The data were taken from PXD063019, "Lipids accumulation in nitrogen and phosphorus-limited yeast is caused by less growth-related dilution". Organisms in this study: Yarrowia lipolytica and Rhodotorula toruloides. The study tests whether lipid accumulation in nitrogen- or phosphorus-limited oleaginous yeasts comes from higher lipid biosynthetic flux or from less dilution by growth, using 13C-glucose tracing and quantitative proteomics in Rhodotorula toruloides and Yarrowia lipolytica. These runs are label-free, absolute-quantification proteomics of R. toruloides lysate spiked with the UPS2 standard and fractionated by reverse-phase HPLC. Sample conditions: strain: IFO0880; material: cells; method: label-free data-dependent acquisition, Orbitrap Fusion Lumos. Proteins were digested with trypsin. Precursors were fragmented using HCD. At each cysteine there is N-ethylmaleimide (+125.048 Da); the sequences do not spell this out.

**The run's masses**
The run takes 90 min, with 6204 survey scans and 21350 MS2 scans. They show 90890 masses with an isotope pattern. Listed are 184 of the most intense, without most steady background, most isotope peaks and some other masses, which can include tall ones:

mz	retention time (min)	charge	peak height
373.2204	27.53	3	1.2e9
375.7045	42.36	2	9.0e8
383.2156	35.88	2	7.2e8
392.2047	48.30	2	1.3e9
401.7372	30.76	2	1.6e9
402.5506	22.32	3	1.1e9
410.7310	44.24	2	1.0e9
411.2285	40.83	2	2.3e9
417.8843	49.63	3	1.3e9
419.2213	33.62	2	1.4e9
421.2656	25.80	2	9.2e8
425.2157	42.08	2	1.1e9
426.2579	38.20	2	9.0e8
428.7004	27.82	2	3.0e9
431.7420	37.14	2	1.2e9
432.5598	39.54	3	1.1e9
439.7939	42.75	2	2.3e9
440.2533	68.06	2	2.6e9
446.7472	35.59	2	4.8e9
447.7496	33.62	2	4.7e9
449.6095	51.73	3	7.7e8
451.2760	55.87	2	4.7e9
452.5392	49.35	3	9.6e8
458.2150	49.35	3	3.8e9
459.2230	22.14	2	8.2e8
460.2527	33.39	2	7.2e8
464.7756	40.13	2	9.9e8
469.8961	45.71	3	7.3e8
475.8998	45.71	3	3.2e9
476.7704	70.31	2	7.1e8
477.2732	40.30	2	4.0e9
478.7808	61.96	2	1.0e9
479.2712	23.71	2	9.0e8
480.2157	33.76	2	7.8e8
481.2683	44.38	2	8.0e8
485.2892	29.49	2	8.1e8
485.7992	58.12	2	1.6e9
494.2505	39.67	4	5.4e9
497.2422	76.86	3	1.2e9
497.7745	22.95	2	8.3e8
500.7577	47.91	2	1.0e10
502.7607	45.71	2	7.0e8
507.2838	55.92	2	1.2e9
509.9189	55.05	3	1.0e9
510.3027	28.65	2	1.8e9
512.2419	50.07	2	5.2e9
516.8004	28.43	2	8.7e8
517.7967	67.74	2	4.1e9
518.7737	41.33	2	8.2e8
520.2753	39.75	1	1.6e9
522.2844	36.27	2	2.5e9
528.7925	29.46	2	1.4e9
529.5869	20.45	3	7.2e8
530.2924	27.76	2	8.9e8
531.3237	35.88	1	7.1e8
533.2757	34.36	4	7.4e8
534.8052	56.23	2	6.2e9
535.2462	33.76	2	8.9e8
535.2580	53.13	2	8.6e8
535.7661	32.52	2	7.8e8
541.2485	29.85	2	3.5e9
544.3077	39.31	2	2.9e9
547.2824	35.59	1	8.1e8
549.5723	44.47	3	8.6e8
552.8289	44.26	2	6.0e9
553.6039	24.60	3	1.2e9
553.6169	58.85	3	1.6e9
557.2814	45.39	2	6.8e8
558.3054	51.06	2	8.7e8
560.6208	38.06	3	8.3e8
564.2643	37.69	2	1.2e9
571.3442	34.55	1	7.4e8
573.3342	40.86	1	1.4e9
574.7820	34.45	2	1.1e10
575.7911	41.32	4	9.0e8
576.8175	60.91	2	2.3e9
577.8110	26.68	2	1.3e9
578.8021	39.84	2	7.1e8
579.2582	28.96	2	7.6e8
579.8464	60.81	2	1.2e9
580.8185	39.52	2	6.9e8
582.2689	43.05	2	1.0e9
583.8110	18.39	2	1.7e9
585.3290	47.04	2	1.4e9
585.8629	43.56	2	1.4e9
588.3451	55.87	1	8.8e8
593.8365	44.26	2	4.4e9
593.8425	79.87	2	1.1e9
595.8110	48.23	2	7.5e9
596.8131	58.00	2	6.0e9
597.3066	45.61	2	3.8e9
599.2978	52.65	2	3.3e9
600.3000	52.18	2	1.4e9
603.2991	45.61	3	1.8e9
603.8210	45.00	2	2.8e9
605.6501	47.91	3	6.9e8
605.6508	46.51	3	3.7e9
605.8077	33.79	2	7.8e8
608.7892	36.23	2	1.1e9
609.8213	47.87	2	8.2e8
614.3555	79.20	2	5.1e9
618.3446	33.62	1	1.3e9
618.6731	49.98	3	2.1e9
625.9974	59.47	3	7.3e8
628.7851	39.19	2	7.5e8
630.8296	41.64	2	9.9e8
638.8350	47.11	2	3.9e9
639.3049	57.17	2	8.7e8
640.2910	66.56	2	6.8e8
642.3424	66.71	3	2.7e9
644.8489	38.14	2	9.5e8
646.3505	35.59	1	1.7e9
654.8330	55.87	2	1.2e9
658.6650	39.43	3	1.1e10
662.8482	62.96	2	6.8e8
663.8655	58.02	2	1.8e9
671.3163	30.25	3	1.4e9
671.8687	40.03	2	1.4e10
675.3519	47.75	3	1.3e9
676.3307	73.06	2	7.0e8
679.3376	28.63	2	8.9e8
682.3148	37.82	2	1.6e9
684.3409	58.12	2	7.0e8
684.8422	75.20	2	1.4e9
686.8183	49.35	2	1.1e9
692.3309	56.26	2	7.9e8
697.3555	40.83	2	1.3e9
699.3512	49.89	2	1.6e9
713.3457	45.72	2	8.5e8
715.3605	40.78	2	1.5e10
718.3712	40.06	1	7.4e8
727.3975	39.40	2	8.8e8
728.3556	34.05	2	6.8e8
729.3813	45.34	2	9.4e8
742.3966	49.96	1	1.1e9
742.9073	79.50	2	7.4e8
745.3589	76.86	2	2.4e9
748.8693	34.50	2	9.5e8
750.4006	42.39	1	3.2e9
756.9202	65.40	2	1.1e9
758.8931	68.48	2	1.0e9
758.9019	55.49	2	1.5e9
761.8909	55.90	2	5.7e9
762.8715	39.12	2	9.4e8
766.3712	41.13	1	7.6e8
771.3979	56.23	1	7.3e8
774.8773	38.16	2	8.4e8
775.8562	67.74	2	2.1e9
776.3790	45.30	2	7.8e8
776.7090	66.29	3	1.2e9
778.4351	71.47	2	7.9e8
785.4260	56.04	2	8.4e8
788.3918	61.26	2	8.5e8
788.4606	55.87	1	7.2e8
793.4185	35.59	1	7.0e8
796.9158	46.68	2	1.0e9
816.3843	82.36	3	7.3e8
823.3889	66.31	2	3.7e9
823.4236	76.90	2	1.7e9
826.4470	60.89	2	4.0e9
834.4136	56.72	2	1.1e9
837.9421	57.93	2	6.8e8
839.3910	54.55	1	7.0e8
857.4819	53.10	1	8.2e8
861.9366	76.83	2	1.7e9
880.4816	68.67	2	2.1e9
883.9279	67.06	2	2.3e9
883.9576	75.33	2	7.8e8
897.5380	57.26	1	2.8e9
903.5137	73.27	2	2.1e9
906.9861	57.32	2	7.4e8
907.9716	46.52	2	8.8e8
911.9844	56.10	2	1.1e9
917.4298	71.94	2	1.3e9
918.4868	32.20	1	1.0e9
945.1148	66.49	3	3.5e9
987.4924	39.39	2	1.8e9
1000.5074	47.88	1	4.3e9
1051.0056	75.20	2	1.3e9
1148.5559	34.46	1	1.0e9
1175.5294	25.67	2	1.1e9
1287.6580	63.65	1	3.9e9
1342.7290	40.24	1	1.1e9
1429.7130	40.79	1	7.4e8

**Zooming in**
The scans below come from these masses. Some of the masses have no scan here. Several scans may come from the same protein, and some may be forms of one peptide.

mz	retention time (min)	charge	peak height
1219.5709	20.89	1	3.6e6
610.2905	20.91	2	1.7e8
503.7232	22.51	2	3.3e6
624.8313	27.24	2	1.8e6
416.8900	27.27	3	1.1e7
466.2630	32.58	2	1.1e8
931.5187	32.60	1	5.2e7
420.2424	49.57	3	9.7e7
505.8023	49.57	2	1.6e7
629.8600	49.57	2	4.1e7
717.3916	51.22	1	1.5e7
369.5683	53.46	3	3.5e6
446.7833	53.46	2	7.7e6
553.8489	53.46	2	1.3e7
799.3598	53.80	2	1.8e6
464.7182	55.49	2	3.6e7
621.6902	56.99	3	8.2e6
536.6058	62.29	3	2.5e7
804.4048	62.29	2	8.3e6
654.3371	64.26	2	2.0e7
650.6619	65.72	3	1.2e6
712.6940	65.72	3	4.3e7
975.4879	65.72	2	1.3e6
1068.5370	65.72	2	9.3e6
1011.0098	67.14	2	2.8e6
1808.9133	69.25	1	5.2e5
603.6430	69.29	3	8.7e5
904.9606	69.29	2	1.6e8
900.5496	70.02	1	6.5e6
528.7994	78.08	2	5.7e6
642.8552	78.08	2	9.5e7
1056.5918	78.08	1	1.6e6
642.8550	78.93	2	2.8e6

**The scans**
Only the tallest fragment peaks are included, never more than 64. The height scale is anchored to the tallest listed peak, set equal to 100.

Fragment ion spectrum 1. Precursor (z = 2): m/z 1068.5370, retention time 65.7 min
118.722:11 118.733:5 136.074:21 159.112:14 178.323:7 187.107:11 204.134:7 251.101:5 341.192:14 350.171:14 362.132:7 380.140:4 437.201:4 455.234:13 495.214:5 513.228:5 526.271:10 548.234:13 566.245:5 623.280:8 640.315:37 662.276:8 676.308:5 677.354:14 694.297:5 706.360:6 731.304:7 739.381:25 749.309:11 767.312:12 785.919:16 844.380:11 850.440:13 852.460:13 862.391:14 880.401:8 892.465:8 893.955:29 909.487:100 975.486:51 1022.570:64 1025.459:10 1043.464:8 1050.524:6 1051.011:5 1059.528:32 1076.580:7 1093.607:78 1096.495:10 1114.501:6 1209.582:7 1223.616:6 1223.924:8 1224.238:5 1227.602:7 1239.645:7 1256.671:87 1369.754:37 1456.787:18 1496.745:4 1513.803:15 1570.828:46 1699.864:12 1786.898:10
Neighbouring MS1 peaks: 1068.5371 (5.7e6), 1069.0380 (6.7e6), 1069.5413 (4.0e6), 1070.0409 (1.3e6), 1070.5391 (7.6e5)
Fragment ions: {"204.13": "y2", "341.19": "y3", "455.23": "y4", "526.27": "y5", "640.32": "y6", "739.38": "y7", "852.46": "y8", "909.49": "y9", "1022.57": "y10", "1093.61": "y11", "1256.67": "y12", "1369.75": "y13", "1456.79": "y14", "1513.80": "y15", "1570.83": "y16", "785.92": "y16++", "1699.86": "y17", "850.44": "y17++", "1786.90": "y18", "893.96": "y18++", "975.49": "y19++", "187.11": "b2", "350.17": "b3", "437.20": "b4", "566.25": "b5", "767.31": "b8", "880.40": "b9", "1043.46": "b10", "1114.50": "b11", "1496.75": "b15", "892.47": "y9-NH3", "1076.58": "y11-NH3", "1239.65": "y12-NH3", "548.23": "b5-H2O", "662.28": "b7-H2O", "749.31": "b8-H2O", "862.39": "b9-H2O", "1025.46": "b10-H2O", "1096.50": "b11-H2O", "1209.58": "b12-H2O", "159.11": "a2", "1059.53": "prec-H2O++", "251.10": "internal YS", "136.07": "Imm-Y"}
Peptide: SVYSEGGSLYALGLVNANHGK
Reliability: 99%

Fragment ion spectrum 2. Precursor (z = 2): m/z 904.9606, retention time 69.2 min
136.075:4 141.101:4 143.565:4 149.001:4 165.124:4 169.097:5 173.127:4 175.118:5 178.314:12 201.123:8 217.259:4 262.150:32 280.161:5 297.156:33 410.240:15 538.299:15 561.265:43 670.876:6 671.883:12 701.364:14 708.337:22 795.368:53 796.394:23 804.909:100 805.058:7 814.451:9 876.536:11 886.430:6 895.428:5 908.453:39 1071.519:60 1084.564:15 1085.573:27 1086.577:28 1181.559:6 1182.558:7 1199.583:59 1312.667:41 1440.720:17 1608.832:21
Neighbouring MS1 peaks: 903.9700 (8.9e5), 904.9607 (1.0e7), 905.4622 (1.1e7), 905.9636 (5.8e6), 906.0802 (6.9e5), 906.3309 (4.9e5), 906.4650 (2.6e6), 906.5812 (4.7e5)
Fragment ions: {"175.12": "y1", "262.15": "y2", "561.27": "y5", "708.34": "y6", "795.37": "y7", "908.45": "y8", "1071.52": "y9", "1199.58": "y10", "1312.67": "y11", "1440.72": "y12", "804.91": "y14++", "201.12": "b2", "1181.56": "y10-H2O", "1182.56": "y10-NH3", "796.39": "y14-NH3++", "1084.56": "b10-NH3", "173.13": "a2", "169.10": "internal PA", "297.16": "internal PAQ", "410.24": "internal PAQL", "538.30": "internal PAQLQ", "701.36": "internal PAQLQY", "136.08": "Imm-Y"}
Peptide: VTPAQLQYISFPSDSR
Reliability: 99%

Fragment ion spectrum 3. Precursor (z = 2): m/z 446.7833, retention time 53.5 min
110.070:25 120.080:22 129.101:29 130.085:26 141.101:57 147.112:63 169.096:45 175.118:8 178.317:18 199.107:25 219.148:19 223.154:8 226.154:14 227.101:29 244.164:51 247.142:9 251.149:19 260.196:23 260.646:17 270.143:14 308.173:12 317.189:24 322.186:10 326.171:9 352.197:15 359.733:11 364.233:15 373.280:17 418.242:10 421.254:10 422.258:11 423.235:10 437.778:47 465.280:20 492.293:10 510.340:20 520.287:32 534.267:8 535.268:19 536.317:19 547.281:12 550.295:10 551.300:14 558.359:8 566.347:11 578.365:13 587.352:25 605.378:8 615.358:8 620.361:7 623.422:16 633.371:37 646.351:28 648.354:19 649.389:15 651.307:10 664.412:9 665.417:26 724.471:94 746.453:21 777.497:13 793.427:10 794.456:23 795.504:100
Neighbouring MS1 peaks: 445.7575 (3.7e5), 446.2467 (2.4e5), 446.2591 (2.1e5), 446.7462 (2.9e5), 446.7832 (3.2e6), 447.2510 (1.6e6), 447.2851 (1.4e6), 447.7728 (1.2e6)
Fragment ions: {"147.11": "y1", "260.20": "y2", "373.28": "y3", "510.34": "y4", "623.42": "y5", "724.47": "y6", "795.50": "y7", "169.10": "b2", "270.14": "b3", "520.29": "b5", "260.65": "b5++", "633.37": "b6", "317.19": "b6++", "746.45": "b7", "129.10": "y1-H2O", "130.09": "y1-NH3", "777.50": "y7-H2O", "615.36": "b6-H2O", "141.10": "a2", "492.29": "a5", "605.38": "a6", "437.78": "prec-H2O++", "223.15": "internal LH-CO", "251.15": "internal LH", "352.20": "internal TLH", "364.23": "internal LHL", "423.24": "internal ATLH", "465.28": "internal TLHL", "110.07": "Imm-H"}
Peptide: PATLHLIK
Reliability: 99%

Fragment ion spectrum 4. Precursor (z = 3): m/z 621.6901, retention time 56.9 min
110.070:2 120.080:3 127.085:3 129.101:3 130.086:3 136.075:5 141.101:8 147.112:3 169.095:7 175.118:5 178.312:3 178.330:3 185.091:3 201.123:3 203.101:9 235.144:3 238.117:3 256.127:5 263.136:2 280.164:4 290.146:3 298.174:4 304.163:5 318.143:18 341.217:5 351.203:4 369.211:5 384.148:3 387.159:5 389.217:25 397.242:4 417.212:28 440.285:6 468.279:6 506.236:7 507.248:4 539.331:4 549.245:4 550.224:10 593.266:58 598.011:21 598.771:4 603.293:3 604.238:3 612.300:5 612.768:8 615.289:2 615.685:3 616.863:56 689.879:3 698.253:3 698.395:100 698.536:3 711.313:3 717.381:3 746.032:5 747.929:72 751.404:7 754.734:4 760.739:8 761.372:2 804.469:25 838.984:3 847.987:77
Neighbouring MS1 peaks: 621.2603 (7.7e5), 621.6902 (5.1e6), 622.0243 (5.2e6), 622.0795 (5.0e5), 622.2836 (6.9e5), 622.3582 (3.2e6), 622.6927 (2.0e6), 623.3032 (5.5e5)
Fragment ions: {"175.12": "y1", "539.33": "y5", "616.86": "y11++", "698.40": "y12++", "747.93": "y13++", "804.47": "y14++", "847.99": "y15++", "598.01": "y16+++", "169.10": "b2", "256.13": "b3", "369.21": "b4", "468.28": "b5", "689.88": "y12-NH3++", "838.98": "y15-H2O++", "238.12": "b3-H2O", "351.20": "b4-H2O", "751.40": "b14-NH3++", "141.10": "a2", "341.22": "a4", "440.29": "a5", "615.69": "prec-H2O+++", "185.09": "internal PS", "201.12": "internal SL", "235.14": "internal VY-CO", "263.14": "internal VY", "280.16": "internal PSL-H2O", "298.17": "internal PSL", "397.24": "internal PSLV", "136.08": "Imm-Y"}
Peptide: APSLVYPLQAQRPPVAR
Reliability: 90%

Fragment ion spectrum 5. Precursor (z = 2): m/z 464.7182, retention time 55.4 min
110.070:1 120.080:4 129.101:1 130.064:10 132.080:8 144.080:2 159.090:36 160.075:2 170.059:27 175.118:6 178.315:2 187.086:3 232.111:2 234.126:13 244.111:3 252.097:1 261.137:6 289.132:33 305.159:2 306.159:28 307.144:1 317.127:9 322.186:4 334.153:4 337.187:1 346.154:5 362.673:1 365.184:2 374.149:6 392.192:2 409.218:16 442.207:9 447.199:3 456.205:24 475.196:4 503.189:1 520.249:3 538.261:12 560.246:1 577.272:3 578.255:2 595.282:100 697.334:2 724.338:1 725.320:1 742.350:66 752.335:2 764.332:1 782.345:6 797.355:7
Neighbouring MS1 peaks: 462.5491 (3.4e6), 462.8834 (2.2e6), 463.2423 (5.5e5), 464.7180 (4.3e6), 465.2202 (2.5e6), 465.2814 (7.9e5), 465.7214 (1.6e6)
Fragment ions: {"175.12": "y1", "322.19": "y2", "409.22": "y3", "538.26": "y4", "595.28": "y5", "742.35": "y6", "334.15": "b2", "305.16": "y2-NH3", "392.19": "y3-NH3", "520.25": "y4-H2O", "577.27": "y5-H2O", "578.26": "y5-NH3", "724.34": "y6-H2O", "725.32": "y6-NH3", "362.67": "y6-H2O++", "306.16": "a2", "456.21": "prec-NH3++", "120.08": "Imm-F", "159.09": "Imm-W"}
Peptide: WFGESFR
Reliability: 99%

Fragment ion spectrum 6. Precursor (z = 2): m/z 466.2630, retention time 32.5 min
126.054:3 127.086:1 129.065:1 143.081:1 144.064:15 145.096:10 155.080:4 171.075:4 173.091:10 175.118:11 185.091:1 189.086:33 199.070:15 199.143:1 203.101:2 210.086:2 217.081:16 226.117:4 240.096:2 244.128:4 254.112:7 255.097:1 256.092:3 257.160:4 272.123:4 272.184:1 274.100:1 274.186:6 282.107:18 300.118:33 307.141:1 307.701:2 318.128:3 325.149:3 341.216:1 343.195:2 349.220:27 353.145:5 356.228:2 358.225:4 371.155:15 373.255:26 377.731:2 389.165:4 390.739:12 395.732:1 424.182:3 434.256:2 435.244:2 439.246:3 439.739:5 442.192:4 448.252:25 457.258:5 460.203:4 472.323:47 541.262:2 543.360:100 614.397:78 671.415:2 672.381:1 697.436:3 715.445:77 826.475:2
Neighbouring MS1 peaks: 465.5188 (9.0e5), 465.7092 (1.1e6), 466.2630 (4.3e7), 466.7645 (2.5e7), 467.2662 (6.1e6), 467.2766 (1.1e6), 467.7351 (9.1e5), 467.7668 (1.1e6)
Fragment ions: {"175.12": "y1", "274.19": "y2", "373.26": "y3", "472.32": "y4", "543.36": "y5", "272.18": "y5++", "614.40": "y6", "307.70": "y6++", "715.45": "y7", "358.23": "y7++", "217.08": "b2", "318.13": "b3", "389.17": "b4", "460.20": "b5", "257.16": "y2-NH3", "356.23": "y3-NH3", "697.44": "y7-H2O", "349.22": "y7-H2O++", "199.07": "b2-H2O", "300.12": "b3-H2O", "371.16": "b4-H2O", "442.19": "b5-H2O", "541.26": "b6-H2O", "189.09": "a2", "457.26": "prec-H2O++", "143.08": "internal AA", "145.10": "internal TA-CO", "155.08": "internal TA-H2O", "173.09": "internal TA", "185.09": "internal TT-H2O", "199.14": "internal VV", "203.10": "internal TT", "226.12": "internal TAA-H2O", "244.13": "internal TAA", "341.22": "internal AAVV", "343.20": "internal TAAV"}
Peptide: DTTAAVVVR
Reliability: 99%

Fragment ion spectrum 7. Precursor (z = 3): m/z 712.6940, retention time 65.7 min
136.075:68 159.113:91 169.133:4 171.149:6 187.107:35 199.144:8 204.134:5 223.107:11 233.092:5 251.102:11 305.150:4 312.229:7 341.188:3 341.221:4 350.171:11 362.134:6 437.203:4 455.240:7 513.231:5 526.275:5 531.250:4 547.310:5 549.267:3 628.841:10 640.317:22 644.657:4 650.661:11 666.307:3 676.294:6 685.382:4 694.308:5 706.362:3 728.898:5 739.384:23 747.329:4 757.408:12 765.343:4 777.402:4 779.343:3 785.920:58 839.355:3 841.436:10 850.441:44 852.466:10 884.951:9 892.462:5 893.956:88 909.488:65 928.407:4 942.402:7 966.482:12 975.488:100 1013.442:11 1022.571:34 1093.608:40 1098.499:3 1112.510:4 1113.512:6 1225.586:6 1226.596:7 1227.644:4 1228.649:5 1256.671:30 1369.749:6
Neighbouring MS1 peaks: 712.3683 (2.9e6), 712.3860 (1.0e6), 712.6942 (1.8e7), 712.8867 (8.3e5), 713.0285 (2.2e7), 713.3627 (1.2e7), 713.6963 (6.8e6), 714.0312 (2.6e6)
The same neutral mass as scan 1, at another charge and at about the same time. Recurring here: scan 1's y10, y11, y12, y13, y16++, y17++, y18++ and y19++.
Fragment ions: {"204.13": "y2", "455.24": "y4", "526.28": "y5", "640.32": "y6", "739.38": "y7", "852.47": "y8", "909.49": "y9", "1022.57": "y10", "1093.61": "y11", "547.31": "y11++", "1256.67": "y12", "628.84": "y12++", "1369.75": "y13", "685.38": "y13++", "728.90": "y14++", "757.41": "y15++", "785.92": "y16++", "850.44": "y17++", "893.96": "y18++", "975.49": "y19++", "650.66": "y19+++", "187.11": "b2", "350.17": "b3", "437.20": "b4", "892.46": "y9-NH3", "777.40": "y16-NH3++", "841.44": "y17-H2O++", "884.95": "y18-H2O++", "966.48": "y19-H2O++", "159.11": "a2", "223.11": "internal YS-CO", "233.09": "internal YS-H2O", "251.10": "internal YS", "136.08": "Imm-Y"}
Peptide: SVYSEGGSLYALGLVNANHGK
Reliability: 99%
Likely also present: VVLVAYVDESDSK [z=2] - b2 199.14, b3 312.23, y7 779.34, y8 942.40, y9 1013.44, y10 1112.51, y11 1225.59

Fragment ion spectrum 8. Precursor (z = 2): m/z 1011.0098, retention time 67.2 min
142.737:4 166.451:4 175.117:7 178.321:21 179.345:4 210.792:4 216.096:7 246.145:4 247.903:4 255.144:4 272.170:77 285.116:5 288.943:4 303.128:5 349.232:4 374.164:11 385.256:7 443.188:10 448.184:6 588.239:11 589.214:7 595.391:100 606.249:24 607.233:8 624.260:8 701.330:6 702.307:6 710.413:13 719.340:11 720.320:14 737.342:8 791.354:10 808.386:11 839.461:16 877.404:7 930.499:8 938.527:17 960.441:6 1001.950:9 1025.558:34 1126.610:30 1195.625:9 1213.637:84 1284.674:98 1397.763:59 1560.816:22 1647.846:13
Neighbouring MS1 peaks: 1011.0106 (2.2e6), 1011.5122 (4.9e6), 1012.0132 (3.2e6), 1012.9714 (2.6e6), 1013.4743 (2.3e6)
Fragment ions: {"175.12": "y1", "272.17": "y2", "385.26": "y3", "595.39": "y5", "710.41": "y6", "839.46": "y7", "938.53": "y8", "1025.56": "y9", "1126.61": "y10", "1213.64": "y11", "1284.67": "y12", "1397.76": "y13", "1560.82": "y14", "1647.85": "y15", "374.16": "b4", "624.26": "b6", "737.34": "b7", "808.39": "b8", "255.14": "y2-NH3", "1195.63": "y11-H2O", "443.19": "b5-H2O", "606.25": "b6-H2O", "607.23": "b6-NH3", "719.34": "b7-H2O", "720.32": "b7-NH3", "791.35": "b8-NH3", "877.40": "b9-H2O", "216.10": "internal NT", "285.12": "internal SNT-H2O", "303.13": "internal SNT"}
Peptide: ASNTSYIASTSVEDPLIPR
Reliability: 99%

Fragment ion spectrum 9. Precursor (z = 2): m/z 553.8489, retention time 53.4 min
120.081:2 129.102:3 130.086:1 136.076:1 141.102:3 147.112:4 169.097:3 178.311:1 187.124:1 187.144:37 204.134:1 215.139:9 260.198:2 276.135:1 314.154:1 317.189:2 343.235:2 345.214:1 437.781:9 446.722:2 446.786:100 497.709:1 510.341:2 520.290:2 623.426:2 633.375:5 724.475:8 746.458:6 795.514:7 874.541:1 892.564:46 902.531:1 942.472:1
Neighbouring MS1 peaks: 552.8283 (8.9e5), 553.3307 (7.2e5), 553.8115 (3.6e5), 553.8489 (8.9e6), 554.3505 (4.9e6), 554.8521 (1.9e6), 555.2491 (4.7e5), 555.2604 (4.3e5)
Compared with scan 3, this peptide measures about 214.13 Da heavier. The two peak together, so the shorter may have broken off the longer in the ion source. Recurring here: that scan's y1, y2, y4, y5, y6 and y7.
Fragment ions: {"147.11": "y1", "260.20": "y2", "510.34": "y4", "623.43": "y5", "724.48": "y6", "795.51": "y7", "892.56": "y8", "446.79": "y8++", "215.14": "b2", "129.10": "y1-H2O", "130.09": "y1-NH3", "437.78": "y8-H2O++", "187.14": "a2", "141.10": "internal PA-CO", "169.10": "internal PA", "520.29": "internal PATLH", "633.38": "internal PATLHL"}
Peptide: TIPATLHLIK
Reliability: 99%

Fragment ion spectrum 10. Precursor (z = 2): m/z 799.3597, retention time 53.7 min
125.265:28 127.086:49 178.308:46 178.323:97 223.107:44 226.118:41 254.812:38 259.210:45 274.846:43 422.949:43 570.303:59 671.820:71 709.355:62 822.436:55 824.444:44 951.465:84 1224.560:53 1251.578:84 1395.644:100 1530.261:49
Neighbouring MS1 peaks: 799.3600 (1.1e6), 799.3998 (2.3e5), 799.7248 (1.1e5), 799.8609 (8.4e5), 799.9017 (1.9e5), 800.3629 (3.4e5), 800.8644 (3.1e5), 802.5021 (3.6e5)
Fragment ions: {"709.36": "y5", "822.44": "y6", "951.47": "y7", "1251.58": "y10", "1395.64": "y12"}
Peptide: AMGSGNEELYEELR
Reliability: 90%

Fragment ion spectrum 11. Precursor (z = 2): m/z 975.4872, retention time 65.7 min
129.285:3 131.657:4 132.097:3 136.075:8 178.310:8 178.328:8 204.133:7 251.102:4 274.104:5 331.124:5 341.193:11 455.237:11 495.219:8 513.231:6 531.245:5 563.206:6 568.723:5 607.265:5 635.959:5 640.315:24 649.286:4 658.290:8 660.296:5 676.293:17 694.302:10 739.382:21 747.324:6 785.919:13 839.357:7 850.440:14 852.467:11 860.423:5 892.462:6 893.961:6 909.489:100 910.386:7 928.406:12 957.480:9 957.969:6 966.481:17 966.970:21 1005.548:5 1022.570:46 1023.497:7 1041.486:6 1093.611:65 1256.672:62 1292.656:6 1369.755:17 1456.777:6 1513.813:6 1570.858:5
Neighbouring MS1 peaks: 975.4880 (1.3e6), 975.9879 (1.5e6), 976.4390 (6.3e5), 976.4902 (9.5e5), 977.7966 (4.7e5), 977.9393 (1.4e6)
Compared with scan 1, this peptide measures about 186.10 Da lighter. The two peak together, so the shorter may have broken off the longer in the ion source. The peaks in common include scan 1's y11, y12, y13, y14, y15, y16++, y17++ and y18++. Shifted by that mass: that scan's b4 to 251.10 (b2 here), b9 to 694.30 (b7 here), b11 to 928.41 (b9 here).
Fragment ions: {"204.13": "y2", "341.19": "y3", "455.24": "y4", "640.32": "y6", "739.38": "y7", "852.47": "y8", "909.49": "y9", "1022.57": "y10", "1093.61": "y11", "1256.67": "y12", "1369.76": "y13", "1456.78": "y14", "1513.81": "y15", "785.92": "y16++", "850.44": "y17++", "893.96": "y18++", "251.10": "b2", "694.30": "b7", "928.41": "b9", "1041.49": "b10", "892.46": "y9-NH3", "1005.55": "y10-NH3", "563.21": "b6-H2O", "676.29": "b7-H2O", "839.36": "b8-H2O", "910.39": "b9-H2O", "1292.66": "b13-H2O", "966.48": "prec-H2O++", "966.97": "prec-NH3++", "274.10": "internal SEG", "331.12": "internal SEGG", "136.08": "Imm-Y"}
Peptide: YSEGGSLYALGLVNANHGK
Reliability: 99%

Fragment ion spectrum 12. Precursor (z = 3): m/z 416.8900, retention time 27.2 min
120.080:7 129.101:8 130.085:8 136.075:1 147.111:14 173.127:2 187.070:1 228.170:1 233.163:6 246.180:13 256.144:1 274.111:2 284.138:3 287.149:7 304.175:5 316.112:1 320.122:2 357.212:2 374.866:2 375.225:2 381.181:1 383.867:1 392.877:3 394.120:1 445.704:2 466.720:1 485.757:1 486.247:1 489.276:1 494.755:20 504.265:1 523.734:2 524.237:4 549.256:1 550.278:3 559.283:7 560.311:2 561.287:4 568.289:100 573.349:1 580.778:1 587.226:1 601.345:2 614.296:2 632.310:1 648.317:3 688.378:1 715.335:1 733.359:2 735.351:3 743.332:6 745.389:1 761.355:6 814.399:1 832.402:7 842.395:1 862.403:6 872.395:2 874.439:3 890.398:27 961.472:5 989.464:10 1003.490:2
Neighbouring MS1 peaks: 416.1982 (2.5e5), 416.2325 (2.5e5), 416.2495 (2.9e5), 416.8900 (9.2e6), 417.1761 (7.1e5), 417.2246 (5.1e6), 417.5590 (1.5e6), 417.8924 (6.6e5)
Fragment ions: {"147.11": "y1", "246.18": "y2", "375.23": "y3", "504.27": "y4", "561.29": "y5", "648.32": "y6", "735.35": "y7", "832.40": "y8", "494.76": "y9++", "568.29": "y10++", "601.35": "b5", "688.38": "b6", "745.39": "b7", "874.44": "b8", "1003.49": "b9", "129.10": "y1-H2O", "130.09": "y1-NH3", "228.17": "y2-H2O", "357.21": "y3-H2O", "814.40": "y8-H2O", "559.28": "y10-H2O++", "233.16": "a2", "573.35": "a5", "187.07": "internal GE", "304.18": "internal FR", "316.11": "internal GEE", "587.23": "internal PSSGEE", "120.08": "Imm-F"}
Peptide: LFRPSSGEEVK
Reliability: 99%

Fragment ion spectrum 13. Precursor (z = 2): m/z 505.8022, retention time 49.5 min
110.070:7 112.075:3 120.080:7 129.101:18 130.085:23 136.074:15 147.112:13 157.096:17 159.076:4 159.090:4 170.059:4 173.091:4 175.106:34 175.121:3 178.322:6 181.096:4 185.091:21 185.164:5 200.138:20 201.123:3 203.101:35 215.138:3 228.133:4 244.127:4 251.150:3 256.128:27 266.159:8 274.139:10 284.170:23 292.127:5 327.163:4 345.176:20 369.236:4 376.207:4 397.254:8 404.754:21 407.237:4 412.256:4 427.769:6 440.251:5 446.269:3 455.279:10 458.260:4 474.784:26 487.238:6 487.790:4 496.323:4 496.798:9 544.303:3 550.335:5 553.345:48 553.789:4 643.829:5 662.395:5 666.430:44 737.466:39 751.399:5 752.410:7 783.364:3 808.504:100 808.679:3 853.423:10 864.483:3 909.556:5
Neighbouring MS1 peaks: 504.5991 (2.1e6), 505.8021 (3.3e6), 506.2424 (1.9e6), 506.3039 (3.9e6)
Fragment ions: {"147.11": "y1", "284.17": "y2", "397.25": "y3", "496.32": "y4", "553.35": "y5", "666.43": "y6", "737.47": "y7", "369.24": "y7++", "808.50": "y8", "404.75": "y8++", "909.56": "y9", "455.28": "y9++", "203.10": "b2", "274.14": "b3", "345.18": "b4", "458.26": "b5", "864.48": "b9", "129.10": "y1-H2O", "130.09": "y1-NH3", "266.16": "y2-H2O", "446.27": "y9-H2O++", "185.09": "b2-H2O", "256.13": "b3-H2O", "327.16": "b4-H2O", "440.25": "b5-H2O", "175.11": "a2", "496.80": "prec-H2O++", "157.10": "internal GV", "173.09": "internal TA", "244.13": "internal TAA", "251.15": "internal IH", "407.24": "internal GVIH", "110.07": "Imm-H"}
Peptide: TTAALGVIHK
Reliability: 99%

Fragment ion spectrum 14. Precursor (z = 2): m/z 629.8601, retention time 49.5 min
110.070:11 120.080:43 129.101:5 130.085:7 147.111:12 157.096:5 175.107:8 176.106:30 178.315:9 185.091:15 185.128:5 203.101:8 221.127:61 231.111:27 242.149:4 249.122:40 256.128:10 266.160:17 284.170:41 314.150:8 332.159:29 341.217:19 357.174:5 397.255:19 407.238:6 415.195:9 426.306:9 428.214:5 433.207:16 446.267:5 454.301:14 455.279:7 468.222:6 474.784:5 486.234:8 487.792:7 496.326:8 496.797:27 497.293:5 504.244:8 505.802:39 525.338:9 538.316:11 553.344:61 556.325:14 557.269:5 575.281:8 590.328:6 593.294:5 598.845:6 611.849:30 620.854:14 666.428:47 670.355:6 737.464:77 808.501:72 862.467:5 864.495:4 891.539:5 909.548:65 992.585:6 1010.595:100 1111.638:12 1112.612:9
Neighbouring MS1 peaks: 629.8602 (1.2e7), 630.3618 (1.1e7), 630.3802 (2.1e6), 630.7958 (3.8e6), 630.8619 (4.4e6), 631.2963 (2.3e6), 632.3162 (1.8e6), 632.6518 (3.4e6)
Compared with scan 13, the neutral mass is about 248.12 Da heavier. The two peak together, so the shorter may have broken off the longer in the ion source. The peaks in common include scan 13's y3, y4, y5, y6, y7, y8, y9 and y9++. Moved by the same mass: that scan's b4 to 593.29 (b6 here), b9 to 1112.61 (b11 here).
Fragment ions: {"147.11": "y1", "284.17": "y2", "397.26": "y3", "496.33": "y4", "553.34": "y5", "666.43": "y6", "737.46": "y7", "808.50": "y8", "909.55": "y9", "455.28": "y9++", "1010.60": "y10", "505.80": "y10++", "1111.64": "y11", "556.33": "y11++", "249.12": "b2", "593.29": "b6", "862.47": "b9", "1112.61": "b11", "129.10": "y1-H2O", "130.09": "y1-NH3", "266.16": "y2-H2O", "891.54": "y9-H2O", "992.59": "y10-H2O", "496.80": "y10-H2O++", "497.29": "y10-NH3++", "231.11": "b2-H2O", "332.16": "b3-H2O", "433.21": "b4-H2O", "504.24": "b5-H2O", "575.28": "b6-H2O", "221.13": "a2", "620.85": "prec-H2O++", "157.10": "internal GV", "175.11": "internal TT-CO", "185.09": "internal TT-H2O", "185.13": "internal AL", "203.10": "internal TT", "242.15": "internal ALG", "341.22": "internal ALGV", "407.24": "internal GVIH", "110.07": "Imm-H", "120.08": "Imm-F"}
Peptide: FTTTAALGVIHK
Reliability: 99%

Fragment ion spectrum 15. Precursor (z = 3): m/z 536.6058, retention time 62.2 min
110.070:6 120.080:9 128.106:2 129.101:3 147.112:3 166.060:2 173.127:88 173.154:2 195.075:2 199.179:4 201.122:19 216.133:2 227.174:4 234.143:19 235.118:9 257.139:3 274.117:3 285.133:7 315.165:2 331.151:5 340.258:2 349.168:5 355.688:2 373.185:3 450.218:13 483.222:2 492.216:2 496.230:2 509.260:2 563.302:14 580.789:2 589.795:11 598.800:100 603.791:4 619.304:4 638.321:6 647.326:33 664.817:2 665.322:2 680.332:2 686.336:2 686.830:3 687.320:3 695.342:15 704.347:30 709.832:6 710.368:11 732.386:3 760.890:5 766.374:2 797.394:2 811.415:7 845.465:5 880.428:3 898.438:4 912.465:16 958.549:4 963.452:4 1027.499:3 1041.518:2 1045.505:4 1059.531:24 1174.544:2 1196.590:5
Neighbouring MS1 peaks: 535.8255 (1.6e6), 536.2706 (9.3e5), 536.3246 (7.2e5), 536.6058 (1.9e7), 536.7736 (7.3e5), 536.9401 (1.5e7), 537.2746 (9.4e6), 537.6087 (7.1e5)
Fragment ions: {"147.11": "y1", "234.14": "y2", "349.17": "y3", "450.22": "y4", "563.30": "y5", "710.37": "y6", "355.69": "y6++", "811.42": "y7", "912.47": "y8", "1059.53": "y9", "1196.59": "y10", "598.80": "y10++", "647.33": "y11++", "704.35": "y12++", "760.89": "y13++", "201.12": "b2", "315.17": "b3", "797.39": "b7", "898.44": "b8", "1045.51": "b9", "129.10": "y1-H2O", "216.13": "y2-H2O", "1041.52": "y9-H2O", "589.80": "y10-H2O++", "638.32": "y11-H2O++", "695.34": "y12-H2O++", "880.43": "b8-H2O", "1027.50": "b9-H2O", "173.13": "a2", "235.12": "internal PH", "257.14": "internal HF-CO", "285.13": "internal HF", "496.23": "internal NPHF", "110.07": "Imm-H", "120.08": "Imm-F"}
Peptide: SLNPHFTTFLTDSK
Reliability: 99%

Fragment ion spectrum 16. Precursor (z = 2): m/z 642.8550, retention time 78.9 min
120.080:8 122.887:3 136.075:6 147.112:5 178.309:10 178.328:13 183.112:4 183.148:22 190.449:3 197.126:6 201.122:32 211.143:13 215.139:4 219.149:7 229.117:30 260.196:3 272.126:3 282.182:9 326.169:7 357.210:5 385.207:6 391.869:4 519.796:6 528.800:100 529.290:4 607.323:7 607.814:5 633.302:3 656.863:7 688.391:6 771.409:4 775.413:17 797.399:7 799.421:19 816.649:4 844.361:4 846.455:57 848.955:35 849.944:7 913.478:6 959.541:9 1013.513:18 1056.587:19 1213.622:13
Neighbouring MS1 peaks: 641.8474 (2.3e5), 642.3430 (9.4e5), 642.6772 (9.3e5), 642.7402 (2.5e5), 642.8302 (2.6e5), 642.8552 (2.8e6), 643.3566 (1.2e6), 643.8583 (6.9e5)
Fragment ions: {"147.11": "y1", "260.20": "y2", "688.39": "y6", "775.41": "y7", "846.46": "y8", "959.54": "y9", "1056.59": "y10", "528.80": "y10++", "229.12": "b2", "326.17": "b3", "519.80": "y10-H2O++", "201.12": "a2", "183.15": "internal PI-CO", "211.14": "internal PI", "282.18": "internal PIA"}
Peptide: LDPIASLDAELK
Reliability: 99%

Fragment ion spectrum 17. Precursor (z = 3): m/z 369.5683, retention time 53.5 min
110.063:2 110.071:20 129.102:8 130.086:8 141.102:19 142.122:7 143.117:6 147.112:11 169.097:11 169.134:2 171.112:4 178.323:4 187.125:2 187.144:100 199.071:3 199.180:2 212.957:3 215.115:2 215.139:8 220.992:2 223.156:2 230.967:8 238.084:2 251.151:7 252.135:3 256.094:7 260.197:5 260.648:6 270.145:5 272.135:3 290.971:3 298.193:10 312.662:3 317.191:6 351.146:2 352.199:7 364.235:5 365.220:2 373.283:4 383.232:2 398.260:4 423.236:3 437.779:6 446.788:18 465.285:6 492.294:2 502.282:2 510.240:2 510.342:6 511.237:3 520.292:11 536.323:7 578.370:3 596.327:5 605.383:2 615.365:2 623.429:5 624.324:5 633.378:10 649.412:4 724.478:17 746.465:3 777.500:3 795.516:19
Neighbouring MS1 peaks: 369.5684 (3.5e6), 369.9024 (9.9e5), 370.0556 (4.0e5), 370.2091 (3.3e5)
The same neutral mass as scan 9, at another charge and at about the same time. Shared peaks include that scan's b2, y1, y2, y4, y5, y6, y7 and y8++.
Fragment ions: {"147.11": "y1", "260.20": "y2", "373.28": "y3", "187.14": "y3++", "510.34": "y4", "623.43": "y5", "724.48": "y6", "795.52": "y7", "398.26": "y7++", "446.79": "y8++", "298.19": "y8+++", "215.14": "b2", "383.23": "b4", "129.10": "y1-H2O", "130.09": "y1-NH3", "777.50": "y7-H2O", "437.78": "y8-H2O++", "365.22": "b4-H2O", "141.10": "internal PA-CO", "169.10": "internal PA", "223.16": "internal LH-CO", "251.15": "internal LH", "252.14": "internal PAT-H2O", "270.15": "internal PAT", "352.20": "internal TLH", "364.24": "internal LHL", "423.24": "internal ATLH", "465.29": "internal TLHL", "520.29": "internal PATLH", "633.38": "internal PATLHL", "110.07": "Imm-H"}
Peptide: TIPATLHLIK
Reliability: 99%

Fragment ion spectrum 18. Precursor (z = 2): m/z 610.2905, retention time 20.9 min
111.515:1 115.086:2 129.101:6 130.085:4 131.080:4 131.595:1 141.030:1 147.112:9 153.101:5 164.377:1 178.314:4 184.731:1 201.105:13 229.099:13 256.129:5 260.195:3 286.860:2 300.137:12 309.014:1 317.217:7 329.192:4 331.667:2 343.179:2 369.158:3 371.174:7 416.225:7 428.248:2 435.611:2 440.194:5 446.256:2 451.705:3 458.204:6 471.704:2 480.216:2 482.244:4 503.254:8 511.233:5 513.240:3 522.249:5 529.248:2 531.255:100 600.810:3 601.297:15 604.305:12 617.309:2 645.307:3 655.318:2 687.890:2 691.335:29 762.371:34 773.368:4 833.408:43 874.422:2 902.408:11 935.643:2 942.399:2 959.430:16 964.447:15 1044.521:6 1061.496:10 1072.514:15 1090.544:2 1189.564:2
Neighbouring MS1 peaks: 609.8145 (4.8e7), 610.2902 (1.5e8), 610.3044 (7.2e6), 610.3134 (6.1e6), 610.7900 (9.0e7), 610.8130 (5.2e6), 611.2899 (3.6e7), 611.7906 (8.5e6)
Fragment ions: {"329.19": "y3", "416.23": "y4", "503.25": "y5", "604.31": "y6", "691.34": "y7", "762.37": "y8", "833.41": "y9", "964.45": "y10", "1061.50": "y11", "531.26": "y11++", "256.13": "b3", "458.20": "b5", "529.25": "b6", "522.25": "y11-H2O++", "369.16": "b4-H2O", "440.19": "b5-H2O", "511.23": "b6-H2O", "131.08": "a2", "201.11": "internal PM-CO", "229.10": "internal PM", "300.14": "internal APM", "371.17": "internal APMA"}
Peptide: SAPMAASTSSPGR
Reliability: 99%
Likely also present: RGGPNYQEGLK [z=2] - y1 147.11, y2 260.20, y3 317.22, b5 482.24, b6 645.31, b7 773.37, b8 902.41, b9 959.43, b10 1072.51

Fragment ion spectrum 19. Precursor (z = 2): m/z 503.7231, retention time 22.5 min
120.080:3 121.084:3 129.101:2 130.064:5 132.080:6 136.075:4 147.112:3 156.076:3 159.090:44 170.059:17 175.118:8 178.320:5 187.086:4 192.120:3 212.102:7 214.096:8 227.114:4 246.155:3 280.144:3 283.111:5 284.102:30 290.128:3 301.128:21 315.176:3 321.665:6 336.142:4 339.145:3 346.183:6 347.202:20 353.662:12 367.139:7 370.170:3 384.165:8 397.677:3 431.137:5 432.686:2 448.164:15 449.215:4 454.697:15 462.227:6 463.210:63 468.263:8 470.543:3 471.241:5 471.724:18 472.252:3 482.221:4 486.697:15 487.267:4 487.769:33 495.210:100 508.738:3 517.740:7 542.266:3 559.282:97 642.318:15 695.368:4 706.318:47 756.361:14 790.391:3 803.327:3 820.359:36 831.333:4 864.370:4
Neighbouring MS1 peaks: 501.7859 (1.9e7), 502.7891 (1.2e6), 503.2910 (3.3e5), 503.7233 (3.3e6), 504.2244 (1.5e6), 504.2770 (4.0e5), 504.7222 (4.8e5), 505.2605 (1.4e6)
Fragment ions: {"175.12": "y1", "246.16": "y2", "347.20": "y3", "462.23": "y4", "559.28": "y5", "280.14": "y5++", "706.32": "y6", "353.66": "y6++", "820.36": "y7", "301.13": "b2", "448.16": "b3", "642.32": "y6-CH4SO", "321.67": "y6-CH4SO++", "756.36": "y7-CH4SO", "803.33": "y7-NH3", "284.10": "b2-NH3", "384.17": "b3-CH4SO", "431.14": "b3-NH3", "471.72": "prec-CH4SO++", "495.21": "prec-NH3++", "159.09": "Imm-W"}
Peptide: WNM(ox)PDTAR
Reliability: 99%

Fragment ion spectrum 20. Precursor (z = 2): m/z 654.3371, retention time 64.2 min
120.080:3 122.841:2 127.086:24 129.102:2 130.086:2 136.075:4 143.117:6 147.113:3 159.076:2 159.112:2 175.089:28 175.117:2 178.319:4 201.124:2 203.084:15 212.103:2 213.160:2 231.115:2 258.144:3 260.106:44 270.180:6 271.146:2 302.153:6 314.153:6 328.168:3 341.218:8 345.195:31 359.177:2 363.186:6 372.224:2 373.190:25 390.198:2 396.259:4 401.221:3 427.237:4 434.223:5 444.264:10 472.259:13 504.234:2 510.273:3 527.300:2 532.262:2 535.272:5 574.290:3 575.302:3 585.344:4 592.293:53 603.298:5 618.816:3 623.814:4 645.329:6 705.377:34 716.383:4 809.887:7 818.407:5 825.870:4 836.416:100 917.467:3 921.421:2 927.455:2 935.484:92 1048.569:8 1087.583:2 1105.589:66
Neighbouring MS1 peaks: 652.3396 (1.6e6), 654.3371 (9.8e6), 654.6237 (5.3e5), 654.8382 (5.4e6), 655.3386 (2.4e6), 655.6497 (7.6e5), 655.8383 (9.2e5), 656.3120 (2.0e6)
Fragment ions: {"147.11": "y1", "363.19": "y3", "434.22": "y4", "535.27": "y5", "592.29": "y6", "705.38": "y7", "836.42": "y8", "935.48": "y9", "1048.57": "y10", "1105.59": "y11", "618.82": "y12++", "203.08": "b2", "260.11": "b3", "373.19": "b4", "472.26": "b5", "603.30": "b6", "716.38": "b7", "129.10": "y1-H2O", "130.09": "y1-NH3", "258.14": "y2-H2O", "818.41": "y8-H2O", "917.47": "y9-H2O", "1087.58": "y11-H2O", "175.09": "a2", "345.20": "a4", "444.26": "a5", "575.30": "a6", "645.33": "prec-H2O++", "159.08": "internal GT", "213.16": "internal LV", "231.12": "internal VM", "270.18": "internal GLV", "302.15": "internal MGL", "401.22": "internal MGLV"}
Peptide: AMGLVMLGTASEK
Reliability: 99%

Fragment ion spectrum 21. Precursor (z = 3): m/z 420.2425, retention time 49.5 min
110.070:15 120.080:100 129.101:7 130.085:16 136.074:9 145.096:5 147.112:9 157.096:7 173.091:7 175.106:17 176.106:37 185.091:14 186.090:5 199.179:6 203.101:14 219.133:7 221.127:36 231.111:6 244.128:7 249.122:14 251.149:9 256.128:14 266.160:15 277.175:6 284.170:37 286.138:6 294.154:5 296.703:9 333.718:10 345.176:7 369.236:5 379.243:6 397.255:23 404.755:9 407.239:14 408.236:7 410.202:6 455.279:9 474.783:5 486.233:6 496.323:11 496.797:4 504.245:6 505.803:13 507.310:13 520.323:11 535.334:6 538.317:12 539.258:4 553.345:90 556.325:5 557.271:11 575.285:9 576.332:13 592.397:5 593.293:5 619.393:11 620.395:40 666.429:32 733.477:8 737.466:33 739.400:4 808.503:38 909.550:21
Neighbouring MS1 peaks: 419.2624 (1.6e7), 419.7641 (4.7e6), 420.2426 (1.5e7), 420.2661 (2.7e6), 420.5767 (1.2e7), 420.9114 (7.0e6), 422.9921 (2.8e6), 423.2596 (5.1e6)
The same neutral mass as scan 14, in a different charge state and at about the same time. Recurring here: that scan's y5, y6, y7, y8, y9, y9++, y10++ and y11++.
Fragment ions: {"147.11": "y1", "284.17": "y2", "397.26": "y3", "496.32": "y4", "553.35": "y5", "277.18": "y5++", "666.43": "y6", "333.72": "y6++", "737.47": "y7", "369.24": "y7++", "808.50": "y8", "404.76": "y8++", "909.55": "y9", "455.28": "y9++", "505.80": "y10++", "556.33": "y11++", "249.12": "b2", "593.29": "b6", "129.10": "y1-H2O", "130.09": "y1-NH3", "266.16": "y2-H2O", "379.24": "y3-H2O", "496.80": "y10-H2O++", "231.11": "b2-H2O", "504.25": "b5-H2O", "575.29": "b6-H2O", "221.13": "a2", "145.10": "internal TA-CO", "157.10": "internal GV", "173.09": "internal TA", "175.11": "internal TT-CO", "185.09": "internal TT-H2O", "203.10": "internal TT", "244.13": "internal TAA", "251.15": "internal IH", "345.18": "internal TTAA", "407.24": "internal GVIH", "110.07": "Imm-H", "120.08": "Imm-F"}
Peptide: FTTTAALGVIHK
Reliability: 99%

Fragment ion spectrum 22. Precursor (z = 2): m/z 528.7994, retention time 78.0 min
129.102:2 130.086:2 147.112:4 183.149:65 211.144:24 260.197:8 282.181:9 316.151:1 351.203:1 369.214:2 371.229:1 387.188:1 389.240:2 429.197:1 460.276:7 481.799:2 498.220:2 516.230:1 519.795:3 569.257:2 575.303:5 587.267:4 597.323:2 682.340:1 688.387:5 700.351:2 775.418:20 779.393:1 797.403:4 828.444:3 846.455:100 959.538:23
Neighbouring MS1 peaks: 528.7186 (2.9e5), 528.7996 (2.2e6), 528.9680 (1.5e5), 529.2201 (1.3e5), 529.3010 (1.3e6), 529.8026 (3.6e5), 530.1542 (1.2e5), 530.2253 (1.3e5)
Against scan 16, this peptide measures about 228.11 Da lighter. Recurring here: that scan's y1, y2, y6, y7, y8 and y9.
Fragment ions: {"147.11": "y1", "260.20": "y2", "389.24": "y3", "460.28": "y4", "575.30": "y5", "688.39": "y6", "775.42": "y7", "846.46": "y8", "959.54": "y9", "211.14": "b2", "282.18": "b3", "369.21": "b4", "597.32": "b6", "797.40": "b8", "129.10": "y1-H2O", "130.09": "y1-NH3", "371.23": "y3-H2O", "828.44": "y8-H2O", "351.20": "b4-H2O", "779.39": "b8-H2O", "183.15": "a2", "519.80": "prec-H2O++", "316.15": "internal SLD", "387.19": "internal ASLD", "429.20": "internal LDAE"}
Peptide: PIASLDAELK
Reliability: 99%

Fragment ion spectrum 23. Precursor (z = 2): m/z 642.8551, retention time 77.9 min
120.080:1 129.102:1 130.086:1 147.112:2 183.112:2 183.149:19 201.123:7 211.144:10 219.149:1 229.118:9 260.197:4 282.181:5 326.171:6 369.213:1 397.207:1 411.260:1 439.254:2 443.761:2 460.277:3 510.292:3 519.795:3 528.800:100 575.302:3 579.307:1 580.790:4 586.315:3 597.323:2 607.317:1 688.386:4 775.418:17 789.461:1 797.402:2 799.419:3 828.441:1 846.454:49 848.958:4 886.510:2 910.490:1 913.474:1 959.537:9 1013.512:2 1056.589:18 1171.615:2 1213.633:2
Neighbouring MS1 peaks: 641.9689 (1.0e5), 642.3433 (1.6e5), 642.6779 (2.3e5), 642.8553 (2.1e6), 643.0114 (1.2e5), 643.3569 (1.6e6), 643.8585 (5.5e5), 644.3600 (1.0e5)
The same precursor as scan 16. Shared peaks include scan 16's y1, y2, y6, y7, y8, y9, y10 and y10++.
Fragment ions: {"147.11": "y1", "260.20": "y2", "460.28": "y4", "575.30": "y5", "688.39": "y6", "775.42": "y7", "846.45": "y8", "959.54": "y9", "1056.59": "y10", "528.80": "y10++", "1171.62": "y11", "586.32": "y11++", "229.12": "b2", "326.17": "b3", "439.25": "b4", "510.29": "b5", "597.32": "b6", "129.10": "y1-H2O", "130.09": "y1-NH3", "828.44": "y8-H2O", "519.80": "y10-H2O++", "579.31": "b6-H2O", "201.12": "a2", "411.26": "a4", "183.15": "internal PI-CO", "211.14": "internal PI", "282.18": "internal PIA", "369.21": "internal PIAS", "397.21": "internal DPIA"}
Peptide: LDPIASLDAELK
Reliability: 99%

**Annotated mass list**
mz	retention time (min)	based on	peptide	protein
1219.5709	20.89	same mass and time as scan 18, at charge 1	SAPMAASTSSPGR	WD40-repeat-containing domain protein (A0A2T0ACB2)
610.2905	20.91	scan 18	SAPMAASTSSPGR	WD40-repeat-containing domain protein (A0A2T0ACB2)
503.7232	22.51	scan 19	WNM(ox)PDTAR	Epoxide hydrolase (A0A2T0AGD5)
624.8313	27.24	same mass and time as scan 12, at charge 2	LFRPSSGEEVK	WD40-repeat-containing domain protein (A0A2T0ACB2)
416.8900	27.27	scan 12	LFRPSSGEEVK	WD40-repeat-containing domain protein (A0A2T0ACB2)
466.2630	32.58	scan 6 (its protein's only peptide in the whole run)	DTTAAVVVR	Chloride channel proteink (A0A511KGS0) (rests on one peptide)
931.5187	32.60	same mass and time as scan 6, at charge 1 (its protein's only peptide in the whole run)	DTTAAVVVR	Chloride channel proteink (A0A511KGS0) (rests on one peptide)
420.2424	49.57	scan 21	FTTTAALGVIHK	26S proteasome regulatory subunit RPN2 (A0A0K3CFE6)
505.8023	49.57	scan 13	TTAALGVIHK	26S proteasome regulatory subunit RPN2 (A0A0K3CFE6)
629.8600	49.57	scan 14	FTTTAALGVIHK	26S proteasome regulatory subunit RPN2 (A0A0K3CFE6)
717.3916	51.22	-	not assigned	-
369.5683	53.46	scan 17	TIPATLHLIK	RHTO0S02e05798g1_1 (A0A061APP4)
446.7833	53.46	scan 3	PATLHLIK	RHTO0S02e05798g1_1 (A0A061APP4)
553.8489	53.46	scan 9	TIPATLHLIK	RHTO0S02e05798g1_1 (A0A061APP4)
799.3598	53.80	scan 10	AMGSGNEELYEELR	26S proteasome regulatory subunit RPN2 (A0A0K3CFE6)
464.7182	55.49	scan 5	WFGESFR	ChAPs family protein (A0A511KE86)
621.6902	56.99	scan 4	APSLVYPLQAQRPPVAR	Isocitrate dehydrogenase [NAD] subunit 1, mitochondrial (A0A511KF91)
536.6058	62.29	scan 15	SLNPHFTTFLTDSK	Epoxide hydrolase (A0A2T0AGD5)
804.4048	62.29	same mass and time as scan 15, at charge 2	SLNPHFTTFLTDSK	Epoxide hydrolase (A0A2T0AGD5)
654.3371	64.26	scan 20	AMGLVMLGTASEK	26S proteasome regulatory subunit RPN2 (A0A0K3CFE6)
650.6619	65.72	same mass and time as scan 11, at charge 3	YSEGGSLYALGLVNANHGK	26S proteasome regulatory subunit RPN2 (A0A0K3CFE6)
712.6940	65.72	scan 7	SVYSEGGSLYALGLVNANHGK	26S proteasome regulatory subunit RPN2 (A0A0K3CFE6)
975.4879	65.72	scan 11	YSEGGSLYALGLVNANHGK	26S proteasome regulatory subunit RPN2 (A0A0K3CFE6)
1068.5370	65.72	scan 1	SVYSEGGSLYALGLVNANHGK	26S proteasome regulatory subunit RPN2 (A0A0K3CFE6)
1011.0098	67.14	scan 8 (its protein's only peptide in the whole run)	ASNTSYIASTSVEDPLIPR	BY PROTMAP: gi|472581706|gb|EMS19429.1| START-like domain protein [Rhodosporidium toruloides NP11] gi|647398330|emb|CDR42139.1| RHTO0S06e10242g1_1 [Rhodosporidium toruloides] (A0A0K3CCJ0) (rests on one peptide)
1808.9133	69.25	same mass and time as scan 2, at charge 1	VTPAQLQYISFPSDSR	26S proteasome regulatory subunit RPN2 (A0A0K3CFE6)
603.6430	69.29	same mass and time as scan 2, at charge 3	VTPAQLQYISFPSDSR	26S proteasome regulatory subunit RPN2 (A0A0K3CFE6)
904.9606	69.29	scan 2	VTPAQLQYISFPSDSR	26S proteasome regulatory subunit RPN2 (A0A0K3CFE6)
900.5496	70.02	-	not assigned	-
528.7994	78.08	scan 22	PIASLDAELK	ChAPs family protein (A0A511KE86)
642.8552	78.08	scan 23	LDPIASLDAELK	ChAPs family protein (A0A511KE86)
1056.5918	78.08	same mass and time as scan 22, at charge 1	PIASLDAELK	ChAPs family protein (A0A511KE86)
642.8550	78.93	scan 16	LDPIASLDAELK	ChAPs family protein (A0A511KE86)

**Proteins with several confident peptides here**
- Scans 1, 2, 7, 10, 11, 13, 14, 20 and 21: 7 peptides of 26S proteasome regulatory subunit RPN2 (FGENESH: predicted gene_3.233, A0A0K3CFE6). These scans cover residues 404-415, 440-460, 491-504, 521-533 and 914-929 of its 1035 residues.
- Scans 3, 9 and 17: 2 peptides of RHTO0S02e05798g1_1 (RHTO0S_02e05798g, A0A061APP4). These scans cover residues 21-30 of its 177 residues.
- Scans 5, 16, 22 and 23: 3 peptides of ChAPs family protein (Rt10032_c04g1751, A0A511KE86). These scans cover residues 173-184 and 222-228 of its 764 residues.
- Scans 12 and 18: 2 peptides of WD40-repeat-containing domain protein (AAT19DRAFT_13671, A0A2T0ACB2). These scans cover residues 193-205 and 938-948 of its 1088 residues.
- Scans 15 and 19: 2 peptides of Epoxide hydrolase (AAT19DRAFT_12468, A0A2T0AGD5). These scans cover residues 163-170 and 335-348 of its 412 residues.